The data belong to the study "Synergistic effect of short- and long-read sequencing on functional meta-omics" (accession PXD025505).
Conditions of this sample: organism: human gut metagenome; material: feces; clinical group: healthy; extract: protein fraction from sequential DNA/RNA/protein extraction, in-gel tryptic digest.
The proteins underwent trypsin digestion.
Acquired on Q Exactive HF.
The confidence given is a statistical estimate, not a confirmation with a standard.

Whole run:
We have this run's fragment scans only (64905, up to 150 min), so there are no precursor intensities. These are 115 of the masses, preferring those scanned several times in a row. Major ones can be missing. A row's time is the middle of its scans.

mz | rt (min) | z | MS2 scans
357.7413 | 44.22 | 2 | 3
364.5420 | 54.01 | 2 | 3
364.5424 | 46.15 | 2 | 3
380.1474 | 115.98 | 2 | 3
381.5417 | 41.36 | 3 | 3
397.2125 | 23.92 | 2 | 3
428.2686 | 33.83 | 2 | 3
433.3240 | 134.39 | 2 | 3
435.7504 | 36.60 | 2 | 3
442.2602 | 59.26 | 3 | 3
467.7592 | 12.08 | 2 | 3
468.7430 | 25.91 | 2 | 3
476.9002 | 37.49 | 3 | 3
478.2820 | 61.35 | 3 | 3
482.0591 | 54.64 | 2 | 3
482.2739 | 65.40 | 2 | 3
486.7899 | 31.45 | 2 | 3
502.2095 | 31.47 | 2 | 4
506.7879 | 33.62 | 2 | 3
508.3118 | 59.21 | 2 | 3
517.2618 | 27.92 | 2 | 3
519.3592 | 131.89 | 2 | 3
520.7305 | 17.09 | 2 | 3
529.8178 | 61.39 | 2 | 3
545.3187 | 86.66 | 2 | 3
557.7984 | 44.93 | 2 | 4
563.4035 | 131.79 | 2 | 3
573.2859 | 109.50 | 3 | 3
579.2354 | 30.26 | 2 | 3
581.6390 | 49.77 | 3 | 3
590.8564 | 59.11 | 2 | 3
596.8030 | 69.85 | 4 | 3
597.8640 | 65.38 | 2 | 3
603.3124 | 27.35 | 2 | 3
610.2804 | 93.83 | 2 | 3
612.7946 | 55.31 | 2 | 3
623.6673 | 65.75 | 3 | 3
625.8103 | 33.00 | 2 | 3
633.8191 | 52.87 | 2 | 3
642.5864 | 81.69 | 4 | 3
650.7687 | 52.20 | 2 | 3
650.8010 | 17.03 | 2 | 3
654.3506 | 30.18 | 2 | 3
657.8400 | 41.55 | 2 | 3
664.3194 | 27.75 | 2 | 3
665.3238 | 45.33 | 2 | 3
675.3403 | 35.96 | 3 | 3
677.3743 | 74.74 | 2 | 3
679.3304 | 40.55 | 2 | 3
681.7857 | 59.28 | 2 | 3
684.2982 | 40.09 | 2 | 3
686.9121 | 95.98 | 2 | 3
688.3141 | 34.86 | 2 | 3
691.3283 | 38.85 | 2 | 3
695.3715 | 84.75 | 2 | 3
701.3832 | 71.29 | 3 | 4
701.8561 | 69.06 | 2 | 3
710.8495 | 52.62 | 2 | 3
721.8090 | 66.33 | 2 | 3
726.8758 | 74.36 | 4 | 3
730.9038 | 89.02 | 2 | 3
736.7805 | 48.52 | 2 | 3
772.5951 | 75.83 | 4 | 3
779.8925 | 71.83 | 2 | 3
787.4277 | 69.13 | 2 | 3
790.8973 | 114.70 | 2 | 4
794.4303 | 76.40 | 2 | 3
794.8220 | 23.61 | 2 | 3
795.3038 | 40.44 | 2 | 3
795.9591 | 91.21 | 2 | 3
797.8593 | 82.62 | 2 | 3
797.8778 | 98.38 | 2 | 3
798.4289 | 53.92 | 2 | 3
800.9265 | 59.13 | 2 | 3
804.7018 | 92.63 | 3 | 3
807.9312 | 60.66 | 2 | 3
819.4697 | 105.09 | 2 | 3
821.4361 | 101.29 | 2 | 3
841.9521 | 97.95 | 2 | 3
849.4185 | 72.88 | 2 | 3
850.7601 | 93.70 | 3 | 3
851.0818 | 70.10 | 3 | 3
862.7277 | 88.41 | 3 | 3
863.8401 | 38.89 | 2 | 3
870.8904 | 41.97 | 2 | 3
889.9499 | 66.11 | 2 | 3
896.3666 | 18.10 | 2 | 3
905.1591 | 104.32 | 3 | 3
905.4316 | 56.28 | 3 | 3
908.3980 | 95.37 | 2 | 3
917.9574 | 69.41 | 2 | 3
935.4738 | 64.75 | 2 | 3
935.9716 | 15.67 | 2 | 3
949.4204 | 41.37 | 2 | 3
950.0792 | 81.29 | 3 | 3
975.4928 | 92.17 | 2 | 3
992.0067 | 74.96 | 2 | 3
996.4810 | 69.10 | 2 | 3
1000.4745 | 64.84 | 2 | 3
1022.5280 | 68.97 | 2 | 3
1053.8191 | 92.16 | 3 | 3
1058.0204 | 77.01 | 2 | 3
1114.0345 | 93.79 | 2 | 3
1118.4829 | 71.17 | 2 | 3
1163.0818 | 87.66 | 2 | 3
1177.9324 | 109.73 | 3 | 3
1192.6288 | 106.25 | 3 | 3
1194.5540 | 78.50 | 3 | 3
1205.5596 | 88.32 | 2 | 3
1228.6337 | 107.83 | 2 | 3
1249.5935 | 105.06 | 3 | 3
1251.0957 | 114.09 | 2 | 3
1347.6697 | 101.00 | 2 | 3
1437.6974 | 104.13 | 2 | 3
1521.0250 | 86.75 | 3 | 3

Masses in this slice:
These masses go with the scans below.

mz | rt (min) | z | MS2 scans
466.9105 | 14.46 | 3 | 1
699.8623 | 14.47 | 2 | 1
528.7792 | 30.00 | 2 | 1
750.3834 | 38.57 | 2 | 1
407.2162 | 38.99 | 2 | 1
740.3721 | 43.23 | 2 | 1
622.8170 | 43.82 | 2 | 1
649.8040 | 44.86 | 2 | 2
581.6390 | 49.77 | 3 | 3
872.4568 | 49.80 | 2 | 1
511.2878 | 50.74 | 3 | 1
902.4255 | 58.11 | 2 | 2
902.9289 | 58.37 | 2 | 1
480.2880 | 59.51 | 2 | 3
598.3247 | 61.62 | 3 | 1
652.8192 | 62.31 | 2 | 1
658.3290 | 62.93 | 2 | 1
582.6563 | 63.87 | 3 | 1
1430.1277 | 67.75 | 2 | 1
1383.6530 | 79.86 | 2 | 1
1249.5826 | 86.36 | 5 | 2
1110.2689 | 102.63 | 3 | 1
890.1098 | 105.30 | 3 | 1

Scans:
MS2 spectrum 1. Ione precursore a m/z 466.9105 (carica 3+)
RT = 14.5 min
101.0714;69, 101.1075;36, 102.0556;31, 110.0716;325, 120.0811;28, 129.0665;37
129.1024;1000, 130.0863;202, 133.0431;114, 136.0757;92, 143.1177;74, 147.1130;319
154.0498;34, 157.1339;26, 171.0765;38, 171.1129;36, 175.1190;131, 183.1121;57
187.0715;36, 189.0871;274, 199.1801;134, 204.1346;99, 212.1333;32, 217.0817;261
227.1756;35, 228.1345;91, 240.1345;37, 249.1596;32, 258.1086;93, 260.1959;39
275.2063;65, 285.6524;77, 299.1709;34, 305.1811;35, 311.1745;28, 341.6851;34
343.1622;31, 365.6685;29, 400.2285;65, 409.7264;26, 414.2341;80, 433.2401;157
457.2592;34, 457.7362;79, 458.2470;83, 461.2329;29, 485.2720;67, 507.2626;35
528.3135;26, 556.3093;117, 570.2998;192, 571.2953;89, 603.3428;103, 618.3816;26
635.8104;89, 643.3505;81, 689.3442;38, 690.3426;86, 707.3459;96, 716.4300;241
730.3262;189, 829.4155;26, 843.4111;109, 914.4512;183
Assigned peaks: y1 +K at 147.1130, y2 +G at 204.1346, y3 +T at 305.1811, y5 +GA at 433.2401, y6 +H at 570.2998, y6(2+) at 285.6524, y7 +C[Carbamidomethyl] at 730.3262, y7(2+) at 365.6685, y8 +I at 843.4111, y9 +A at 914.4512, y10(2+) +V at 507.2626, y12(2+) +GA at 571.2953, y13(2+) +E at 635.8104, b5 at 485.2720, b6 +A at 556.3093, b8 +IC[Carbamidomethyl] at 829.4155, y1-H2O at 129.1024, y1-NH3 at 130.0863, b2-H2O at 240.1345, a1 at 101.1075, a6 at 528.3135, prec-NH3(3+) at 461.2329, internal GAV at 228.1345, internal EGA at 258.1086, internal GAVA at 299.1709, imm E at 102.0556, imm H at 110.0716, imm C(cam) at 133.0431
Possible peptides: {"KEGAVAIC[Carbamidomethyl]HGATGK": 0.99}

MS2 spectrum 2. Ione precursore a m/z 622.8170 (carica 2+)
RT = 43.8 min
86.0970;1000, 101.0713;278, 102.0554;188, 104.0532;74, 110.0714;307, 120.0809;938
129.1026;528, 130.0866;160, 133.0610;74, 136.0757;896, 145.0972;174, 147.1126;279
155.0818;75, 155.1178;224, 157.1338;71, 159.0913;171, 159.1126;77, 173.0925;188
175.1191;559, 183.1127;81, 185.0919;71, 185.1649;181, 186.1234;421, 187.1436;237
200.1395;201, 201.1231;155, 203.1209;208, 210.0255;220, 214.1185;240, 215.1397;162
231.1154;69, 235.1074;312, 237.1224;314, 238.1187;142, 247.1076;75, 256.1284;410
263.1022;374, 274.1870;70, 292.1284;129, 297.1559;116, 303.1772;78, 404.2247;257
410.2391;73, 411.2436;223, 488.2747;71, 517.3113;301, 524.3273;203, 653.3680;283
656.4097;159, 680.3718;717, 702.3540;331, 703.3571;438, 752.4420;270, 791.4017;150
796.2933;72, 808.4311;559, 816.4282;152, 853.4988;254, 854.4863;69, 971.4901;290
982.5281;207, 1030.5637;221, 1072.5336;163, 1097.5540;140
Assigned peaks: y1 +R at 175.1191, y2 +V at 274.1870, y3 +H at 411.2436, y4 +L at 524.3273, y5 +E at 653.3680, y6 +V at 752.4420, y7 +T at 853.4988, y8 +E at 982.5281, y9 +D at 1097.5540, b2 +FD at 263.1022, a2 at 235.1074, imm L/I at 86.0970, imm E at 102.0554, imm H at 110.0714, imm F at 120.0809
Possible peptides: {"FDETVELHVR": 0.99}

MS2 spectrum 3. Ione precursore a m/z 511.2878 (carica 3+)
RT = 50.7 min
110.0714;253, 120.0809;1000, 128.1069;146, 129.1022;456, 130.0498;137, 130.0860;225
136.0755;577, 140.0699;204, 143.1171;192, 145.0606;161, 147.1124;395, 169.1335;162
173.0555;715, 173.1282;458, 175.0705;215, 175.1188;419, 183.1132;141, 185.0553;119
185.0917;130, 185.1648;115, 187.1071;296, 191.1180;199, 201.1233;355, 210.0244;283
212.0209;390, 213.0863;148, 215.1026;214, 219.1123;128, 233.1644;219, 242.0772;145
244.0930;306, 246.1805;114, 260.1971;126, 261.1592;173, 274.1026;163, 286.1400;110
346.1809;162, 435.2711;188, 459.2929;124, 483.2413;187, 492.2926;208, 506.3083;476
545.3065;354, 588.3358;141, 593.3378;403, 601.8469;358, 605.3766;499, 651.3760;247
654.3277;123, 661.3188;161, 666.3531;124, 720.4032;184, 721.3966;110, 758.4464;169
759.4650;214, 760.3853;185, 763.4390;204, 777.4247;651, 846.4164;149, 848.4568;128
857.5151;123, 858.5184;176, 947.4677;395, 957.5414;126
Assigned peaks: y1 +K at 147.1124, y2 +V at 246.1805, y4 +VN at 459.2929, y5 +E at 588.3358, y9(2+) at 545.3065, y10(2+) +I at 601.8469, y11(2+) +V at 651.3760, y1-H2O at 129.1022, y1-NH3 at 130.0860, y10-NH3(2+) at 593.3378, b2-H2O at 213.0863, imm F at 120.0809
Possible peptides: {"ETVIRPTFEVNVK": 0.99}
Looks chimeric with: VTGDIVTSYIHGGGR (3+, m/z 511.27): y1 at 175.1188, b2 at 201.1233, y4 at 346.1809, y5 at 483.2413, y8 at 846.4164, y9 at 947.4677

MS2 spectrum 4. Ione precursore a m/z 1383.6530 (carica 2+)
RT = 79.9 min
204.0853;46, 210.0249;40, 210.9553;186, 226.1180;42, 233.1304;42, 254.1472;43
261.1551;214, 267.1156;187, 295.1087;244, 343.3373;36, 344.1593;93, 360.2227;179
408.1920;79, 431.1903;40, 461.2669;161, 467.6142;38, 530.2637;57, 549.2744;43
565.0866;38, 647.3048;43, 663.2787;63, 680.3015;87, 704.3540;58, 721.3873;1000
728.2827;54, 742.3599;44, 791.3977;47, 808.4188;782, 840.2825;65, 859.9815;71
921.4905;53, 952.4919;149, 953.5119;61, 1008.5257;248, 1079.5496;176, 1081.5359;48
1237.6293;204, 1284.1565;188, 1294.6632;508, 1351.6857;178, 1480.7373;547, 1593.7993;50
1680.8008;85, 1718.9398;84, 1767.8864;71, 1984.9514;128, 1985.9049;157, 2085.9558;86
Assigned peaks: y2 +NK at 261.1551, y3 +V at 360.2227, y4 +T at 461.2669, y6 +PY at 721.3873, y7 +S at 808.4188, y8 +I at 921.4905, y9 +S at 1008.5257, y10 +A at 1079.5496, y12 +GT at 1237.6293, y13 +G at 1294.6632, y14 +W at 1480.7373, y15 +I at 1593.7993, y17 +SS at 1767.8864, y19 +GC[Carbamidomethyl] at 1984.9514, y20 +T at 2085.9558, b2 +MY at 295.1087, b3 +I at 408.1920, b6 +SNA at 680.3015, y6-NH3 at 704.3540, y7-NH3 at 791.3977, b6-NH3 at 663.2787, a2 at 267.1156
Possible peptides: {"MYISNATGC[Carbamidomethyl]SSIWGGTASISPYTVNK at M+1": 0.99}

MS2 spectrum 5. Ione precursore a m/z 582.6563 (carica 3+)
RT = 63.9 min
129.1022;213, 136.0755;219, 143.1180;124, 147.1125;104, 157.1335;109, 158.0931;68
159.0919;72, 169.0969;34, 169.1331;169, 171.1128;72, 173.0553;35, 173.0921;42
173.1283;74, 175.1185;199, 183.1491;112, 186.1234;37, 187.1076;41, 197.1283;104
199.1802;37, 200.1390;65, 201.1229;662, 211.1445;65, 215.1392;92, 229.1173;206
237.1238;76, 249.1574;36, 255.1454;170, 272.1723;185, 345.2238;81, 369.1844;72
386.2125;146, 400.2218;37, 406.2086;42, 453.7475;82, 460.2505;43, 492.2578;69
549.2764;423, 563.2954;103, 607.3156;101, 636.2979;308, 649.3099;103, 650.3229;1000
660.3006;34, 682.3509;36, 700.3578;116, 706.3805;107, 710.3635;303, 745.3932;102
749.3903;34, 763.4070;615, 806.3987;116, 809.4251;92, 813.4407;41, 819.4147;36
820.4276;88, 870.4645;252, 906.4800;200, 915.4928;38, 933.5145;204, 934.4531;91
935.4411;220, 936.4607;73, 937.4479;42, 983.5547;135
Assigned peaks: y1 +R at 175.1185, y2 +P at 272.1723, y3 +N at 386.2125, y4 +Y at 549.2764, y5 +T at 650.3229, y6 +L at 763.4070, y8 +GI at 933.5145, b2 +GK at 186.1234, b4 +DV at 400.2218, b7 +QTA at 700.3578, b8 +L at 813.4407, b9 +G at 870.4645, b10 +I at 983.5547, y1-NH3 at 158.0931, y2-NH3 at 255.1454, y3-NH3 at 369.1844, y6-H2O at 745.3932, y8-H2O at 915.4928, b2-NH3 at 169.0969, b7-H2O at 682.3509, internal LG-CO at 143.1180, internal LG at 171.1128, internal TA at 173.0921, internal LT-H2O at 197.1283, internal LT at 215.1392, imm Y at 136.0755
Possible peptides: {"GKDVQTALGILTYNPR": 0.99}

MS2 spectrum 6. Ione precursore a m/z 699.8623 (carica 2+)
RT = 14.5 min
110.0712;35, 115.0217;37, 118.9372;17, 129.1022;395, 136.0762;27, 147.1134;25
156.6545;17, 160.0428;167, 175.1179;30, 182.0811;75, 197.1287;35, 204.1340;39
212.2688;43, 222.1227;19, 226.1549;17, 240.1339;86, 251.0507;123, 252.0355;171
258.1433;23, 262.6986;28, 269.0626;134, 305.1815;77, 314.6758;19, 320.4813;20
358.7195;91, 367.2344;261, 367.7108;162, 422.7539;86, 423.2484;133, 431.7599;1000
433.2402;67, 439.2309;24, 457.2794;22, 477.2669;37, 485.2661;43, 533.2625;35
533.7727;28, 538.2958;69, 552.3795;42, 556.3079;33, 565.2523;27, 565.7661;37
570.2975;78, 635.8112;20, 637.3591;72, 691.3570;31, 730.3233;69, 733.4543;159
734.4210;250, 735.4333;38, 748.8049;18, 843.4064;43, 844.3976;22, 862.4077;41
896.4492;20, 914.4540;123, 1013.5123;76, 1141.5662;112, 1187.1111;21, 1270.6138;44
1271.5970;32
The same neutral mass as scan 1, at another charge and at about the same time. The peaks in common include that scan's y2, y3, y5, y6, y7, y8, y9 and y13(2+).
Assigned peaks: y1 +K at 147.1134, y2 +G at 204.1340, y3 +T at 305.1815, y5 +GA at 433.2402, y6 +H at 570.2975, y7 +C[Carbamidomethyl] at 730.3233, y8 +I at 843.4064, y9 +A at 914.4540, y10 +V at 1013.5123, y12 +GA at 1141.5662, y13 +E at 1270.6138, y13(2+) at 635.8112, b2 +KE at 258.1433, b5 +GAV at 485.2661, b6 +A at 556.3079, y1-H2O at 129.1022, y9-H2O at 896.4492, y11-H2O(2+) at 533.7727, b2-H2O at 240.1339, b6-H2O at 538.2958, prec-NH3(2+) at 691.3570, imm H at 110.0712
Possible peptides: {"KEGAVAIC[Carbamidomethyl]HGATGK": 0.99}

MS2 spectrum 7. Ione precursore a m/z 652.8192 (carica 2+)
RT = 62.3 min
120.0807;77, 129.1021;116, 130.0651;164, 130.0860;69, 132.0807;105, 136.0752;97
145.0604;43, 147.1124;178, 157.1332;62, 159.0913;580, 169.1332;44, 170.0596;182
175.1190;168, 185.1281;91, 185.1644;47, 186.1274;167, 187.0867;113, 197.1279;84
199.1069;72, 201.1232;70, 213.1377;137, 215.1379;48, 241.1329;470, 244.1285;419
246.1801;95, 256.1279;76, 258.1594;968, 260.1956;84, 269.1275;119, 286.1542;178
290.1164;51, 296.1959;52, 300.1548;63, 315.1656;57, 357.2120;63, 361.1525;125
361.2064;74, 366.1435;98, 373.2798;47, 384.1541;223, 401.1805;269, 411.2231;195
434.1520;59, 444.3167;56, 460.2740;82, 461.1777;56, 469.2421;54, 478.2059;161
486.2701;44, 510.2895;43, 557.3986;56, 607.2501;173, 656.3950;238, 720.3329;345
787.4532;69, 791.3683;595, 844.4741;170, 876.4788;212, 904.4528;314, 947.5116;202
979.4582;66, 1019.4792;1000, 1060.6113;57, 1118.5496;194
Assigned peaks: y1 +R at 175.1190, y3 +C[Propionamide]E at 478.2059, y4 +E at 607.2501, y5 +L at 720.3329, y6 +A at 791.3683, y7 +I at 904.4528, y8 +D at 1019.4792, y9 +V at 1118.5496, b2 +WV at 286.1542, b3 +D at 401.1805, y3-NH3 at 461.1777, a2 at 258.1594, internal IA-CO at 157.1332, internal IA at 185.1281, internal DIA at 300.1548, imm W at 159.0913
Possible peptides: {"WVDIALEC[Propionamide]ER": 0.75, "anything else": 0.25}

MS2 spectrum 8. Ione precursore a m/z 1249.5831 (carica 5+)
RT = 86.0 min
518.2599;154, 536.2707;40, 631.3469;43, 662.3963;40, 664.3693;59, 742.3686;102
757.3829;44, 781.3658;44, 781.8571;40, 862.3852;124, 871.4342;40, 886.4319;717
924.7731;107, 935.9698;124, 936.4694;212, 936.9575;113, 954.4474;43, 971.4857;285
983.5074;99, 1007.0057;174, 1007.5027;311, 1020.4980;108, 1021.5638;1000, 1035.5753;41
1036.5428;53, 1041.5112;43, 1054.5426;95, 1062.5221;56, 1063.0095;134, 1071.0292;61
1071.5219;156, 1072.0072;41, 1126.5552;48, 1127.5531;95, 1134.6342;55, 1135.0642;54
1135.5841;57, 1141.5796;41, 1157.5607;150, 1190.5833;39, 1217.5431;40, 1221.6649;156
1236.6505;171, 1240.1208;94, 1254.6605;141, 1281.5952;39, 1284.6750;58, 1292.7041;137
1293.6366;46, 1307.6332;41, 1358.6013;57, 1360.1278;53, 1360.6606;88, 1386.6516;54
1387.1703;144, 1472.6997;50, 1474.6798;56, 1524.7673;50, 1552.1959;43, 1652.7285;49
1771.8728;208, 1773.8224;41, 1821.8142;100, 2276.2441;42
Assigned peaks: none
Possible peptides: none found

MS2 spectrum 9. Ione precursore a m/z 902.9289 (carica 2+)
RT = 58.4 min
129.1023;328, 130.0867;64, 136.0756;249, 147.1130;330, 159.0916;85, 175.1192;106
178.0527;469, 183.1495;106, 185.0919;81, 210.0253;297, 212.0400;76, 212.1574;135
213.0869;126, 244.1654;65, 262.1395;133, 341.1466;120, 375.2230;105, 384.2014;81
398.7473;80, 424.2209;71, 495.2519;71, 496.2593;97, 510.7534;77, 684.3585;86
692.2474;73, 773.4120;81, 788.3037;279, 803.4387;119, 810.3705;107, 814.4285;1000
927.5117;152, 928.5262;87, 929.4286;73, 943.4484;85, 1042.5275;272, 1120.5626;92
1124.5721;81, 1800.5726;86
Assigned peaks: y1 +K at 147.1130, y2 +D at 262.1395, y3 +I at 375.2230, y7 at 814.4285, y8 +L at 927.5117, y1-H2O at 129.1023, y1-NH3 at 130.0867, internal PQD at 341.1466, internal PDSNYD at 692.2474, imm Y at 136.0756
Possible peptides: {"ANPDSNYDLPQDVIDK at M+1": 0.80, "ANPDSN[Deamidated]YDLPQDVIDK": 0.05, "anything else": 0.15}
A deamidated peptide is hard to tell from a heavier isotope of the unmodified one.

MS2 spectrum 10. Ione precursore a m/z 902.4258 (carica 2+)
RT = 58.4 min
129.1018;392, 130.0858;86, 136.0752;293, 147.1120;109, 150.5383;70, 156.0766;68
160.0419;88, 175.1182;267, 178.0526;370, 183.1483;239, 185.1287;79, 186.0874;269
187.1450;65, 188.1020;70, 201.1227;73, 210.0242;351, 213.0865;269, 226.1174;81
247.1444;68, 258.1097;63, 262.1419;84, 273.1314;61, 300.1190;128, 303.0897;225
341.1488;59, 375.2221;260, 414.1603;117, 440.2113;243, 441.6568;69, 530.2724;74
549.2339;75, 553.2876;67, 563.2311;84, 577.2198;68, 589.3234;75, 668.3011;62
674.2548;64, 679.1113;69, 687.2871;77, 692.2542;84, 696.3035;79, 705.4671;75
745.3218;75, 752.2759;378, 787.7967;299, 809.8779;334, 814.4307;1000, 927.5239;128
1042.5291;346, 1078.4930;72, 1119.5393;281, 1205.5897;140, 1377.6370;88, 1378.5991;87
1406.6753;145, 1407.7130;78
Assigned peaks: y1 +K at 147.1120, y2 +D at 262.1419, y3 +I at 375.2221, y5 +DV at 589.3234, y7 +PQ at 814.4307, y8 +L at 927.5239, y9 +D at 1042.5291, y10 +Y at 1205.5897, y12 +SN at 1406.6753, y14(2+) +PD at 809.8779, b2 +AN at 186.0874, y1-H2O at 129.1018, y1-NH3 at 130.0858, internal PDS at 300.1190, internal NPDS at 414.1603, internal PQDV at 440.2113, internal PDSNY at 577.2198, internal PDSNYD at 692.2542, imm Y at 136.0752
Possible peptides: {"ANPDSNYDLPQDVIDK": 0.99}

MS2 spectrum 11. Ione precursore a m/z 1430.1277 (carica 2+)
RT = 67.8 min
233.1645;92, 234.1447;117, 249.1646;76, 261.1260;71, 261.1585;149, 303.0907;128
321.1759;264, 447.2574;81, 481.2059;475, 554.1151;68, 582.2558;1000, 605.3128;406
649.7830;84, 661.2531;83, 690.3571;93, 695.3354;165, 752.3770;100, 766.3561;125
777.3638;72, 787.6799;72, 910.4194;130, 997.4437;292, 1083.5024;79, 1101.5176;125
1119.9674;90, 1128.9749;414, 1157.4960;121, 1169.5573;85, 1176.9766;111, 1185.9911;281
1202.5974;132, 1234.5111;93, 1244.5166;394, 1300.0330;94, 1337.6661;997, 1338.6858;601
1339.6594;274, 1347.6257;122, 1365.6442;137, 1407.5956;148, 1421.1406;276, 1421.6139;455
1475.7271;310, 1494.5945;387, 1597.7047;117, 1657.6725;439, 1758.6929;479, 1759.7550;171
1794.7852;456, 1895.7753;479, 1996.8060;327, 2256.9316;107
Assigned peaks: y2 +SK at 234.1447, y3 +S at 321.1759, y4 +C[Carbamidomethyl] at 481.2059, y5 +T at 582.2558, y6 +I at 695.3354, y9 +GSA at 910.4194, y10 +S at 997.4437, y11 +C[Carbamidomethyl] at 1157.4960, y12 +S at 1244.5166, y13 +Y at 1407.5956, y14 +S at 1494.5945, y15 +Y at 1657.6725, y16 +T at 1758.6929, y17 +H at 1895.7753, y18 +T at 1996.8060, y20 +PY at 2256.9316, y20(2+) at 1128.9749, y21(2+) +N at 1185.9911, y23(2+) +LD at 1300.0330, b2 +FL at 261.1585, b9 at 1101.5176, b10 +T at 1202.5974, b11 +Y at 1365.6442, y20-H2O(2+) at 1119.9674, y21-H2O(2+) at 1176.9766, y22-H2O(2+) at 1234.5111, b9-H2O at 1083.5024, b11-H2O at 1347.6257, b13-H2O at 1597.7047, a2 at 233.1645, prec-H2O(2+) at 1421.1406, prec-NH3(2+) at 1421.6139
Possible peptides: {"FLLDNPYTHTYSYSC[Carbamidomethyl]SGSAITC[Carbamidomethyl]SSK": 0.99}

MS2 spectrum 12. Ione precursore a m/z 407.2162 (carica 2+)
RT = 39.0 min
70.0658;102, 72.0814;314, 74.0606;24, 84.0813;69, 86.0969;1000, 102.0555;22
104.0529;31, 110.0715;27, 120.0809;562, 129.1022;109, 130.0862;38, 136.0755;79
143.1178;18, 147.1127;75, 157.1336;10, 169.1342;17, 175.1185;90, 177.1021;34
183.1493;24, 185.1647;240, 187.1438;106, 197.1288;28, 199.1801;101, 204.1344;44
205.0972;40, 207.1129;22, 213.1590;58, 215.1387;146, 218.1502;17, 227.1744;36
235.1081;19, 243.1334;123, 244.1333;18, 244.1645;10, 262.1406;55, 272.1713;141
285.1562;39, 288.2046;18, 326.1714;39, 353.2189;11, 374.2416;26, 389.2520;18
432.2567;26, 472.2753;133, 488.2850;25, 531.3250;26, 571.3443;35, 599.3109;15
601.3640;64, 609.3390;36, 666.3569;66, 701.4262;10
Assigned peaks: y1 +R at 175.1185, y2 +L at 288.2046, y3 +T at 389.2520, y5 +GY at 609.3390, y6 +G at 666.3569, b2 +FG at 205.0972, a2 at 177.1021, internal TL-CO at 187.1438, internal TL-H2O at 197.1288, internal TL at 215.1387, imm T at 74.0606, imm L/I at 86.0969, imm F at 120.0809, imm Y at 136.0755
Possible peptides: {"FGGYTLR": 0.55, "anything else": 0.45}

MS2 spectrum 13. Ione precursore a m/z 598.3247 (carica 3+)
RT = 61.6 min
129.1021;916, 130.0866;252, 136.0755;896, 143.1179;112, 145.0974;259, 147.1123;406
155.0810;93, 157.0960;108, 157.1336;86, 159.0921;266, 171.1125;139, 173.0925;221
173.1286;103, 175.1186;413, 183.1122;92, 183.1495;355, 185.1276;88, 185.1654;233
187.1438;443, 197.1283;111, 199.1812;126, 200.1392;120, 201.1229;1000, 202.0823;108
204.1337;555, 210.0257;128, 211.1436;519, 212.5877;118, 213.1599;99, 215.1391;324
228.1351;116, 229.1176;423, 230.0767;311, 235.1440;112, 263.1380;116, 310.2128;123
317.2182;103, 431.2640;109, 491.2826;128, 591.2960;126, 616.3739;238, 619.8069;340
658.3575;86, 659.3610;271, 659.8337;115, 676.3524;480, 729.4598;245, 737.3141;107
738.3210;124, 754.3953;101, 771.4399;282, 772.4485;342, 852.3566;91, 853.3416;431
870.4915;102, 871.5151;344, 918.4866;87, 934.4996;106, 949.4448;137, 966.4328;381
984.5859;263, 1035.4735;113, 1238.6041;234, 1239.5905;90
Assigned peaks: y1 +K at 147.1123, y2 +G at 204.1337, y3 +I at 317.2182, y4 +N at 431.2640, y11(2+) at 591.2960, y12 +G at 1238.6041, y12(2+) at 619.8069, y13(2+) +I at 676.3524, y15(2+) +GV at 754.3953, b2 +AT at 173.0925, y1-H2O at 129.1021, y1-NH3 at 130.0866, b2-H2O at 155.0810, a2 at 145.0974, internal GN[Deamidated]G at 230.0767
Possible peptides: {"ATIGVIGN[Deamidated]GDHNLVNIGK": 0.75, "ATIGVIGNGDHN[Deamidated]LVNIGK": 0.15}
Localization is not certain.

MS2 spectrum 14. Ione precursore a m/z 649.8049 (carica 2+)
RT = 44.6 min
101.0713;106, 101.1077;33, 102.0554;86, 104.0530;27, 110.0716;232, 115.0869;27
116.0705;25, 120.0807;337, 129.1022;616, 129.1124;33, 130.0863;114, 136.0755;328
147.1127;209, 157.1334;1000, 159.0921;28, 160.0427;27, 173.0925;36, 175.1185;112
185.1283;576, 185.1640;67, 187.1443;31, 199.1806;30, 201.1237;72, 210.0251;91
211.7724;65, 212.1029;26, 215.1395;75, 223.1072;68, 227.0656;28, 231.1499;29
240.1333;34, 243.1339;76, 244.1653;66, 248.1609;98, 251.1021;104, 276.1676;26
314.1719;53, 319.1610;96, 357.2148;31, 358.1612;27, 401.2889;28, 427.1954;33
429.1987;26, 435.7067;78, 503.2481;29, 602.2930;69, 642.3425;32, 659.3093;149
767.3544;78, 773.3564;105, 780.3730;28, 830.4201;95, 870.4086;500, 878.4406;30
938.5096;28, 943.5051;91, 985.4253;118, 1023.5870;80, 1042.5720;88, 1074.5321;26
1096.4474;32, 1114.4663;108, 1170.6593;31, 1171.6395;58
Assigned peaks: y1 +K at 147.1127, y3 +GD at 319.1610, y5 +PW at 602.2930, y6 +G at 659.3093, y7 +N at 773.3564, y8 +P at 870.4086, y8(2+) at 435.7067, y9 +D at 985.4253, y10 +E at 1114.4663, b2 +AL at 185.1283, b3 +E at 314.1719, b4 +D at 429.1987, y1-H2O at 129.1022, y1-NH3 at 130.0863, y8-NH3(2+) at 427.1954, a2 at 157.1334, internal PN at 212.1029, internal LE-CO at 215.1395, internal LE at 243.1339, internal LED at 358.1612, imm K at 101.1077, imm E at 102.0554, imm W at 159.0921
Possible peptides: {"ALEDPNGPWGDK": 0.99}

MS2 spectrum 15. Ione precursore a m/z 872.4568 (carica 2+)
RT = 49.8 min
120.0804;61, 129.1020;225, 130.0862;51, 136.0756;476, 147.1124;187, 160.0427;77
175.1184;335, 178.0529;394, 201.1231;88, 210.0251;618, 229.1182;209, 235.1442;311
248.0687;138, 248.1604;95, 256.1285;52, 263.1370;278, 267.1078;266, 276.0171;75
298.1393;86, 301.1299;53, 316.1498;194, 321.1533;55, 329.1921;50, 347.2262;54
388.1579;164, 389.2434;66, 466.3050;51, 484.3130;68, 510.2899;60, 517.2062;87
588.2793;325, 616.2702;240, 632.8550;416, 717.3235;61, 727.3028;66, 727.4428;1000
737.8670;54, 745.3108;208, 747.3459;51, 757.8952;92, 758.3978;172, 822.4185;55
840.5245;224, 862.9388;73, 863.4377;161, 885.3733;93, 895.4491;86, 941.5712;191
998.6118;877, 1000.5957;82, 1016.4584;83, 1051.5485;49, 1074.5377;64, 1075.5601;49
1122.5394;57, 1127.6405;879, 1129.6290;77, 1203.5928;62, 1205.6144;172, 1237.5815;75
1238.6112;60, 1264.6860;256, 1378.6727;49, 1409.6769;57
Assigned peaks: y1 +R at 175.1184, y3 +TL at 389.2434, y6 +PLQ at 727.4428, y7 +I at 840.5245, y8 +T at 941.5712, y9 +G at 998.6118, y10 +E at 1127.6405, y11 +H at 1264.6860, y11(2+) at 632.8550, y13(2+) +SY at 757.8952, y14(2+) +E at 822.4185, b2 +VE at 229.1182, b3 +S at 316.1498, b5 +YH at 616.2702, b6 +E at 745.3108, b9 +GTI at 1016.4584, b3-H2O at 298.1393, b6-H2O at 727.3028, b8-H2O at 885.3733, a2 at 201.1231, prec-H2O(2+) at 862.9388, prec-NH3(2+) at 863.4377, internal HE at 267.1078, internal YH at 301.1299, internal SYH at 388.1579, imm Y at 136.0756, y13(2+) M+1 at 758.3978
Possible peptides: {"VESYHEGTIPLQTLR at M+1": 0.99}

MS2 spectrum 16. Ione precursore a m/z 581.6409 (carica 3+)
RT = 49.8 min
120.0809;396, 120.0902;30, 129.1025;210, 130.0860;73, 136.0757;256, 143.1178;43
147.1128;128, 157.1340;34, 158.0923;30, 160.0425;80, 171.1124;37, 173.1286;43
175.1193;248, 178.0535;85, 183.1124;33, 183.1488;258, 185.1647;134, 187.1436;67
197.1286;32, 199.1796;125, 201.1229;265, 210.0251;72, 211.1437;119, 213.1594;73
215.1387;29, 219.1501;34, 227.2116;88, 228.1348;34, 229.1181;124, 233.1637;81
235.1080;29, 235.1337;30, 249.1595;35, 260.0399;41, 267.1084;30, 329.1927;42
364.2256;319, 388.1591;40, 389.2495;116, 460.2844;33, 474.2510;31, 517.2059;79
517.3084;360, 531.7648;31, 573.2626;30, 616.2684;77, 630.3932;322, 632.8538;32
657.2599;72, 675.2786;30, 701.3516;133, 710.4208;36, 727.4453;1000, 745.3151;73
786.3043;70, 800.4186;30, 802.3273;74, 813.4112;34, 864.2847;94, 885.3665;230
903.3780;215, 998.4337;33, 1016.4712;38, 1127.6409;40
Assigned peaks: y1 +R at 175.1193, y3 +TL at 389.2495, y4 +Q at 517.3084, y5 +L at 630.3932, y6 +P at 727.4453, y6(2+) at 364.2256, y10 at 1127.6409, y11(2+) +H at 632.8538, b2 +VE at 229.1181, b5 +SYH at 616.2684, b6 +E at 745.3151, b8 +GT at 903.3780, b9 +I at 1016.4712, y1-NH3 at 158.0923, y6-NH3 at 710.4208, y14-H2O(2+) at 813.4112, b8-H2O at 885.3665, a2 at 201.1229, internal IP-CO at 183.1488, internal TI-CO at 187.1436, internal TI-H2O at 197.1286, internal IP at 211.1437, internal TI at 215.1387, internal HE at 267.1084, internal SYH at 388.1591, internal ESYH at 517.2059, imm Y at 136.0757
Possible peptides: {"VESYHEGTIPLQTLR": 0.99}

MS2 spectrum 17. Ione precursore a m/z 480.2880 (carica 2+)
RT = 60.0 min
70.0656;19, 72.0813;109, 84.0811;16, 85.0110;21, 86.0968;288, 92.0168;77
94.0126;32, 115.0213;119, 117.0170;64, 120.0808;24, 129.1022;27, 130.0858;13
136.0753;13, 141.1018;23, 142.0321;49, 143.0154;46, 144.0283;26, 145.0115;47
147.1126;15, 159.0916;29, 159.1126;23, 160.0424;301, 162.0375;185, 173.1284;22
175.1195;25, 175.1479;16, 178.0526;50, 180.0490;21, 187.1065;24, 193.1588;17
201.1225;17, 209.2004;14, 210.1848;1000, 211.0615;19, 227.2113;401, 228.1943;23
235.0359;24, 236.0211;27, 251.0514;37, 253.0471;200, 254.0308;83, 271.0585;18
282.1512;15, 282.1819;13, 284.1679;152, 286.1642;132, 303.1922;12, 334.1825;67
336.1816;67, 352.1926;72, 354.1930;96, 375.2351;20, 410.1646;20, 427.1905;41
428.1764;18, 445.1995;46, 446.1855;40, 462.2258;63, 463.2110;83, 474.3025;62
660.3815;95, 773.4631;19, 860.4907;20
Assigned peaks: y1 +R at 175.1195, y3 +TV at 375.2351, y4 +V at 474.3025, y5 +W at 660.3815, y6 +I at 773.4631, y7 +S at 860.4907, b2 +VS at 187.1065, b3-H2O at 282.1819, a2 at 159.1126, imm V at 72.0813, imm L/I at 86.0968, imm W at 159.0916
Possible peptides: {"VSIWVTVR": 0.99}

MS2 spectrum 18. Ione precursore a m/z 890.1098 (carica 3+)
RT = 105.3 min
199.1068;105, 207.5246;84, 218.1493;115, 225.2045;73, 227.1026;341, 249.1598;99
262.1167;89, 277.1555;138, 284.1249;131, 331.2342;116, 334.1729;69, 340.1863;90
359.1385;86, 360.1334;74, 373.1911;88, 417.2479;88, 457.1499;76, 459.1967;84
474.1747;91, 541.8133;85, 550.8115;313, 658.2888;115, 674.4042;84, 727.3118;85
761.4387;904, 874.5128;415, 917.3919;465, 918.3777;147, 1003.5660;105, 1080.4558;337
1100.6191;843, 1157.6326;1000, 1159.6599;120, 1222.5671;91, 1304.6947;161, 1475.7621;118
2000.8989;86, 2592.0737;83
Assigned peaks: y2 +AK at 218.1493, y3 +L at 331.2342, y6 +ETL at 674.4042, y7 +S at 761.4387, y8 +I at 874.5128, y9 +E at 1003.5660, y10 +P at 1100.6191, y10(2+) at 550.8115, y11 +G at 1157.6326, y12 +F at 1304.6947, y14 +GN at 1475.7621, b4 at 360.1334, b5 +N at 474.1747, b7 +AL at 658.2888, b9 +C[Carbamidomethyl]V at 917.3919, b10 +Y at 1080.4558, y10-H2O(2+) at 541.8133, b5-NH3 at 457.1499, internal PE-CO at 199.1068, internal PE at 227.1026, internal YL-CO at 249.1598, internal NF at 262.1167, internal YL at 277.1555, internal GPE at 284.1249, internal YLG at 334.1729, internal PEI at 340.1863, internal LC[Carbamidomethyl]V at 373.1911, internal C[Carbamidomethyl]NAL at 459.1967
Possible peptides: {"AAGC[Carbamidomethyl]NALC[Carbamidomethyl]VYLGNFGPEISETLLAK": 0.99}

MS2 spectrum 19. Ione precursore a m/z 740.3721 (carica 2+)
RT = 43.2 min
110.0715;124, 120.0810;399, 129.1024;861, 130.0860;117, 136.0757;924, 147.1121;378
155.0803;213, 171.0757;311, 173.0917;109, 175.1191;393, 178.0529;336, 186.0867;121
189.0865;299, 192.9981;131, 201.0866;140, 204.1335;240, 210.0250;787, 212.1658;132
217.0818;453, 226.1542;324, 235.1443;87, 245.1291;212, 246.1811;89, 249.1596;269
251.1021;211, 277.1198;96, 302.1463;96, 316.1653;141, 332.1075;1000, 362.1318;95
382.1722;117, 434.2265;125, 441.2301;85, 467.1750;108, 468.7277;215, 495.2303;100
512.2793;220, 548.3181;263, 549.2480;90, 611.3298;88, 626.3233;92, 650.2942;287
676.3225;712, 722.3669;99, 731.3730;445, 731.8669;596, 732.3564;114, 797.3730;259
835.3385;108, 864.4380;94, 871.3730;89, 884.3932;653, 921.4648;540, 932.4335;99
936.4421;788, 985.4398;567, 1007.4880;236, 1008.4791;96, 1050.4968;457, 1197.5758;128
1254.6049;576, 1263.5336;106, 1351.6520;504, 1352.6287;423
Assigned peaks: y1 +R at 175.1191, y4 +PLY at 548.3181, y7 +GQM at 864.4380, y8 +G at 921.4648, y9 +E at 1050.4968, y10 +F at 1197.5758, y11 +G at 1254.6049, y12 +P at 1351.6520, y12(2+) at 676.3225, b2 +KP at 226.1542, b9 at 932.4335, prec-H2O(2+) at 731.3730, prec-NH3(2+) at 731.8669, imm F at 120.0810, imm Y at 136.0757
Possible peptides: {"KPGFEGGQMPLYR": 0.99}

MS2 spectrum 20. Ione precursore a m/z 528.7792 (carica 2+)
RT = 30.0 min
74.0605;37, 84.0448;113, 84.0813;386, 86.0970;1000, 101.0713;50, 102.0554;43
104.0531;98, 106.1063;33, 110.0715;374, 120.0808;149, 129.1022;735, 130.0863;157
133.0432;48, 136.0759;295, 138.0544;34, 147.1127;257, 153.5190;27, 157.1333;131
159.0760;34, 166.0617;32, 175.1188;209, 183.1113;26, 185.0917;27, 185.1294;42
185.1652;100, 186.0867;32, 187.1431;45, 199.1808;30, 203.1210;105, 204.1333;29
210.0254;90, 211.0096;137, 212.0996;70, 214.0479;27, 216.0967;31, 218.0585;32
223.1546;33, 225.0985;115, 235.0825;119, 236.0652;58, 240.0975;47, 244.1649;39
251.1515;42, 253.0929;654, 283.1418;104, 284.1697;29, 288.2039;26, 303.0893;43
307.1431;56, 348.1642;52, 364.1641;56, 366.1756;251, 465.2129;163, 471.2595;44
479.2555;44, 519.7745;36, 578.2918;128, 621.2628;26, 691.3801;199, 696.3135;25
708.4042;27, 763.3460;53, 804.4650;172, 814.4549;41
Assigned peaks: y1 +K at 147.1127, y2 +C[Carbamidomethyl] at 307.1431, y3 +G at 364.1641, y4 +T at 465.2129, y5 +L at 578.2918, y6 +L at 691.3801, y7 +L at 804.4650, y8(2+) +H at 471.2595, b2 +DH at 253.0929, b3 +L at 366.1756, b4 +L at 479.2555, y1-H2O at 129.1022, y1-NH3 at 130.0863, b2-H2O at 235.0825, b3-H2O at 348.1642, a2 at 225.0985, prec-H2O(2+) at 519.7745, internal TG at 159.0760, internal GC[Carbamidomethyl] at 218.0585, internal HL-CO at 223.1546, internal HL at 251.1515, imm T at 74.0605, imm K-NH3 at 84.0813, imm L/I at 86.0970, imm H at 110.0715, imm C(cam) at 133.0432
Possible peptides: {"DHLLLTGC[Carbamidomethyl]K": 0.99}

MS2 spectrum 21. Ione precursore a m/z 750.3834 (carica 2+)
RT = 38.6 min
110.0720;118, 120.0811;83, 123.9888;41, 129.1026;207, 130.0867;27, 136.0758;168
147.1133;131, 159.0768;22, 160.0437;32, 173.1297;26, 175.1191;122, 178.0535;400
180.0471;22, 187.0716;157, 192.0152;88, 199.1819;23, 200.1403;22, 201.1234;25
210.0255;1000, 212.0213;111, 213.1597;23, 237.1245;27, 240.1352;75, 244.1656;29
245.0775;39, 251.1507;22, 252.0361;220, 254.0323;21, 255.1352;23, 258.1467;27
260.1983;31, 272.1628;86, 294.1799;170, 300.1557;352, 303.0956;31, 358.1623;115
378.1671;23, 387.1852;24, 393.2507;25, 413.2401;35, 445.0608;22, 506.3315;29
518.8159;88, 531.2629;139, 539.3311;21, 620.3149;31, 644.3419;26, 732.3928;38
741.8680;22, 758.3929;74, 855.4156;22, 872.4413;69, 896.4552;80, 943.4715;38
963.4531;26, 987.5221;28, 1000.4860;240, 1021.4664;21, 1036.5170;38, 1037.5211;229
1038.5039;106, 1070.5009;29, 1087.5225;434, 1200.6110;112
Assigned peaks: y1 +R at 175.1191, y4 +NNQ at 531.2629, y5 +I at 644.3419, y6 +N at 758.3929, y7 +N at 872.4413, y8 +A at 943.4715, y9 +G at 1000.4860, y10 +S at 1087.5225, y11 +I at 1200.6110, b2 +DA at 187.0716, b3 +I at 300.1557, b4 +I at 413.2401, y7-NH3 at 855.4156, y10-NH3 at 1070.5009, a2 at 159.0768, a3 at 272.1628, prec-NH3(2+) at 741.8680, internal ISG-H2O at 240.1352, internal ISG at 258.1467
Possible peptides: {"DAIISGANNINNQR": 0.99}

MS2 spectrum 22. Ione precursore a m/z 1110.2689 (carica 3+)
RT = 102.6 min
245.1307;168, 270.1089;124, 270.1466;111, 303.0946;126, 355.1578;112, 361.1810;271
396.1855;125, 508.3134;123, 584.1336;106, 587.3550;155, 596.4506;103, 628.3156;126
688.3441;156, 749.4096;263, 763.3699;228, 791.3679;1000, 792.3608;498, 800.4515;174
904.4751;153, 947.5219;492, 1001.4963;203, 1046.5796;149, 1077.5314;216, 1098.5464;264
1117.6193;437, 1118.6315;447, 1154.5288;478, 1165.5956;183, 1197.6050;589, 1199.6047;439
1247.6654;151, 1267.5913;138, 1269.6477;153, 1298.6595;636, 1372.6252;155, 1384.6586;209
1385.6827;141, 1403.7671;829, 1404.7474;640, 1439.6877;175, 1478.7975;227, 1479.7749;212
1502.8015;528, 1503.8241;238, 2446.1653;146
Assigned peaks: y3 +GER at 361.1810, y5 +IL at 587.3550, y7 +NV at 800.4515, y8 +F at 947.5219, y9 +V at 1046.5796, y10 +A at 1117.6193, y13 +GTQ at 1403.7671, y14 +V at 1502.8015, b6 at 628.3156, b7 +Y at 791.3679, b7(2+) at 396.1855, b10 +PPL at 1098.5464, b11 +V at 1197.6050, b12 +T at 1298.6595, b14-NH3 at 1479.7749, b17-NH3(2+) at 904.4751, b29-NH3(2+) at 1503.8241, a7 at 763.3699, y10 M+1 at 1118.6315
Possible peptides: {"VREDAGYPPLVTPTSQIVGTQAVFNVILGER at M+2": 0.90}

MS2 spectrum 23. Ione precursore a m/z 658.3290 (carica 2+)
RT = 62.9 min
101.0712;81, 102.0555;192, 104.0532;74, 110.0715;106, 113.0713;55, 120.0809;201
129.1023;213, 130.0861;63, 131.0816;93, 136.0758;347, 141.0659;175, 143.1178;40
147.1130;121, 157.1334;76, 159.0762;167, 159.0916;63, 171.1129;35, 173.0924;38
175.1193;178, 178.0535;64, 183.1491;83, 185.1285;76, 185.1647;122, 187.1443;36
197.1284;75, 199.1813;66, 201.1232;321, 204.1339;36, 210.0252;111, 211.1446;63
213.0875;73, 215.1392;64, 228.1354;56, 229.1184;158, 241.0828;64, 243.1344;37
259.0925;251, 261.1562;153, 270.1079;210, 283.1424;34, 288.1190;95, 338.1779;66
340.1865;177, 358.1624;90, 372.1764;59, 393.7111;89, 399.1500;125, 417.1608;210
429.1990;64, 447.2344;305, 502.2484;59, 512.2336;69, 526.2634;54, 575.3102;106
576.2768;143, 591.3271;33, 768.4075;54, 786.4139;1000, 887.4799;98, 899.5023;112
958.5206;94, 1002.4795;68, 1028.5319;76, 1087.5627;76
Assigned peaks: y1 +K at 147.1130, y2 +G at 204.1339, y3 +G at 261.1562, y4 +W at 447.2344, y5 +E at 576.2768, y7 +PL at 786.4139, y7(2+) at 393.7111, y8 +I at 899.5023, y9 +E at 1028.5319, b2 +GT at 159.0762, b3 +E at 288.1190, b4 +E at 417.1608, y1-H2O at 129.1023, y1-NH3 at 130.0861, y7-H2O at 768.4075, b2-H2O at 141.0659, b3-H2O at 270.1079, b4-H2O at 399.1500, b5-H2O at 512.2336, a2 at 131.0816, internal IP-CO at 183.1491, internal IP at 211.1446, internal EI-CO at 215.1392, internal EE-H2O at 241.0828, internal EI at 243.1344, internal EE at 259.0925, internal EIP at 340.1865, internal EEI at 372.1764, internal PLEW at 526.2634, imm E at 102.0555, imm W at 159.0916
Possible peptides: {"GTEEIPLEWGGK": 0.99}

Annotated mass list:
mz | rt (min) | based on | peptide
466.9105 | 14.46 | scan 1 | KEGAVAIC[Carbamidomethyl]HGATGK
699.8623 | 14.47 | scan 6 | KEGAVAIC[Carbamidomethyl]HGATGK
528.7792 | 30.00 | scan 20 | DHLLLTGC[Carbamidomethyl]K
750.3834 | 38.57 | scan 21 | DAIISGANNINNQR
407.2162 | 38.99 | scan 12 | FGGYTLR (uncertain)
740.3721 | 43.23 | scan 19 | KPGFEGGQMPLYR
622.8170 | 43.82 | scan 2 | FDETVELHVR
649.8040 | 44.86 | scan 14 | ALEDPNGPWGDK
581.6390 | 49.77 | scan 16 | VESYHEGTIPLQTLR
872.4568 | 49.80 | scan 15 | VESYHEGTIPLQTLR at M+1
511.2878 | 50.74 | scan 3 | ETVIRPTFEVNVK
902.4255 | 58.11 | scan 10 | ANPDSNYDLPQDVIDK
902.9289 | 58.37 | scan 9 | ANPDSNYDLPQDVIDK at M+1 (uncertain)
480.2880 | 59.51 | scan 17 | VSIWVTVR
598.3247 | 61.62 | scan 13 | ATIGVIGN[Deamidated]GDHNLVNIGK (site uncertain)
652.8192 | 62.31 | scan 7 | WVDIALEC[Propionamide]ER (uncertain)
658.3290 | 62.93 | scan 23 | GTEEIPLEWGGK
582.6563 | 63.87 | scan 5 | GKDVQTALGILTYNPR
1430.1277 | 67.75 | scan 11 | FLLDNPYTHTYSYSC[Carbamidomethyl]SGSAITC[Carbamidomethyl]SSK
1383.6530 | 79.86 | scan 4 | MYISNATGC[Carbamidomethyl]SSIWGGTASISPYTVNK at M+1
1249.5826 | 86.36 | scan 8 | unlabelled
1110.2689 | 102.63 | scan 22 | VREDAGYPPLVTPTSQIVGTQAVFNVILGER at M+2
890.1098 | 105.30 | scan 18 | AAGC[Carbamidomethyl]NALC[Carbamidomethyl]VYLGNFGPEISETLLAK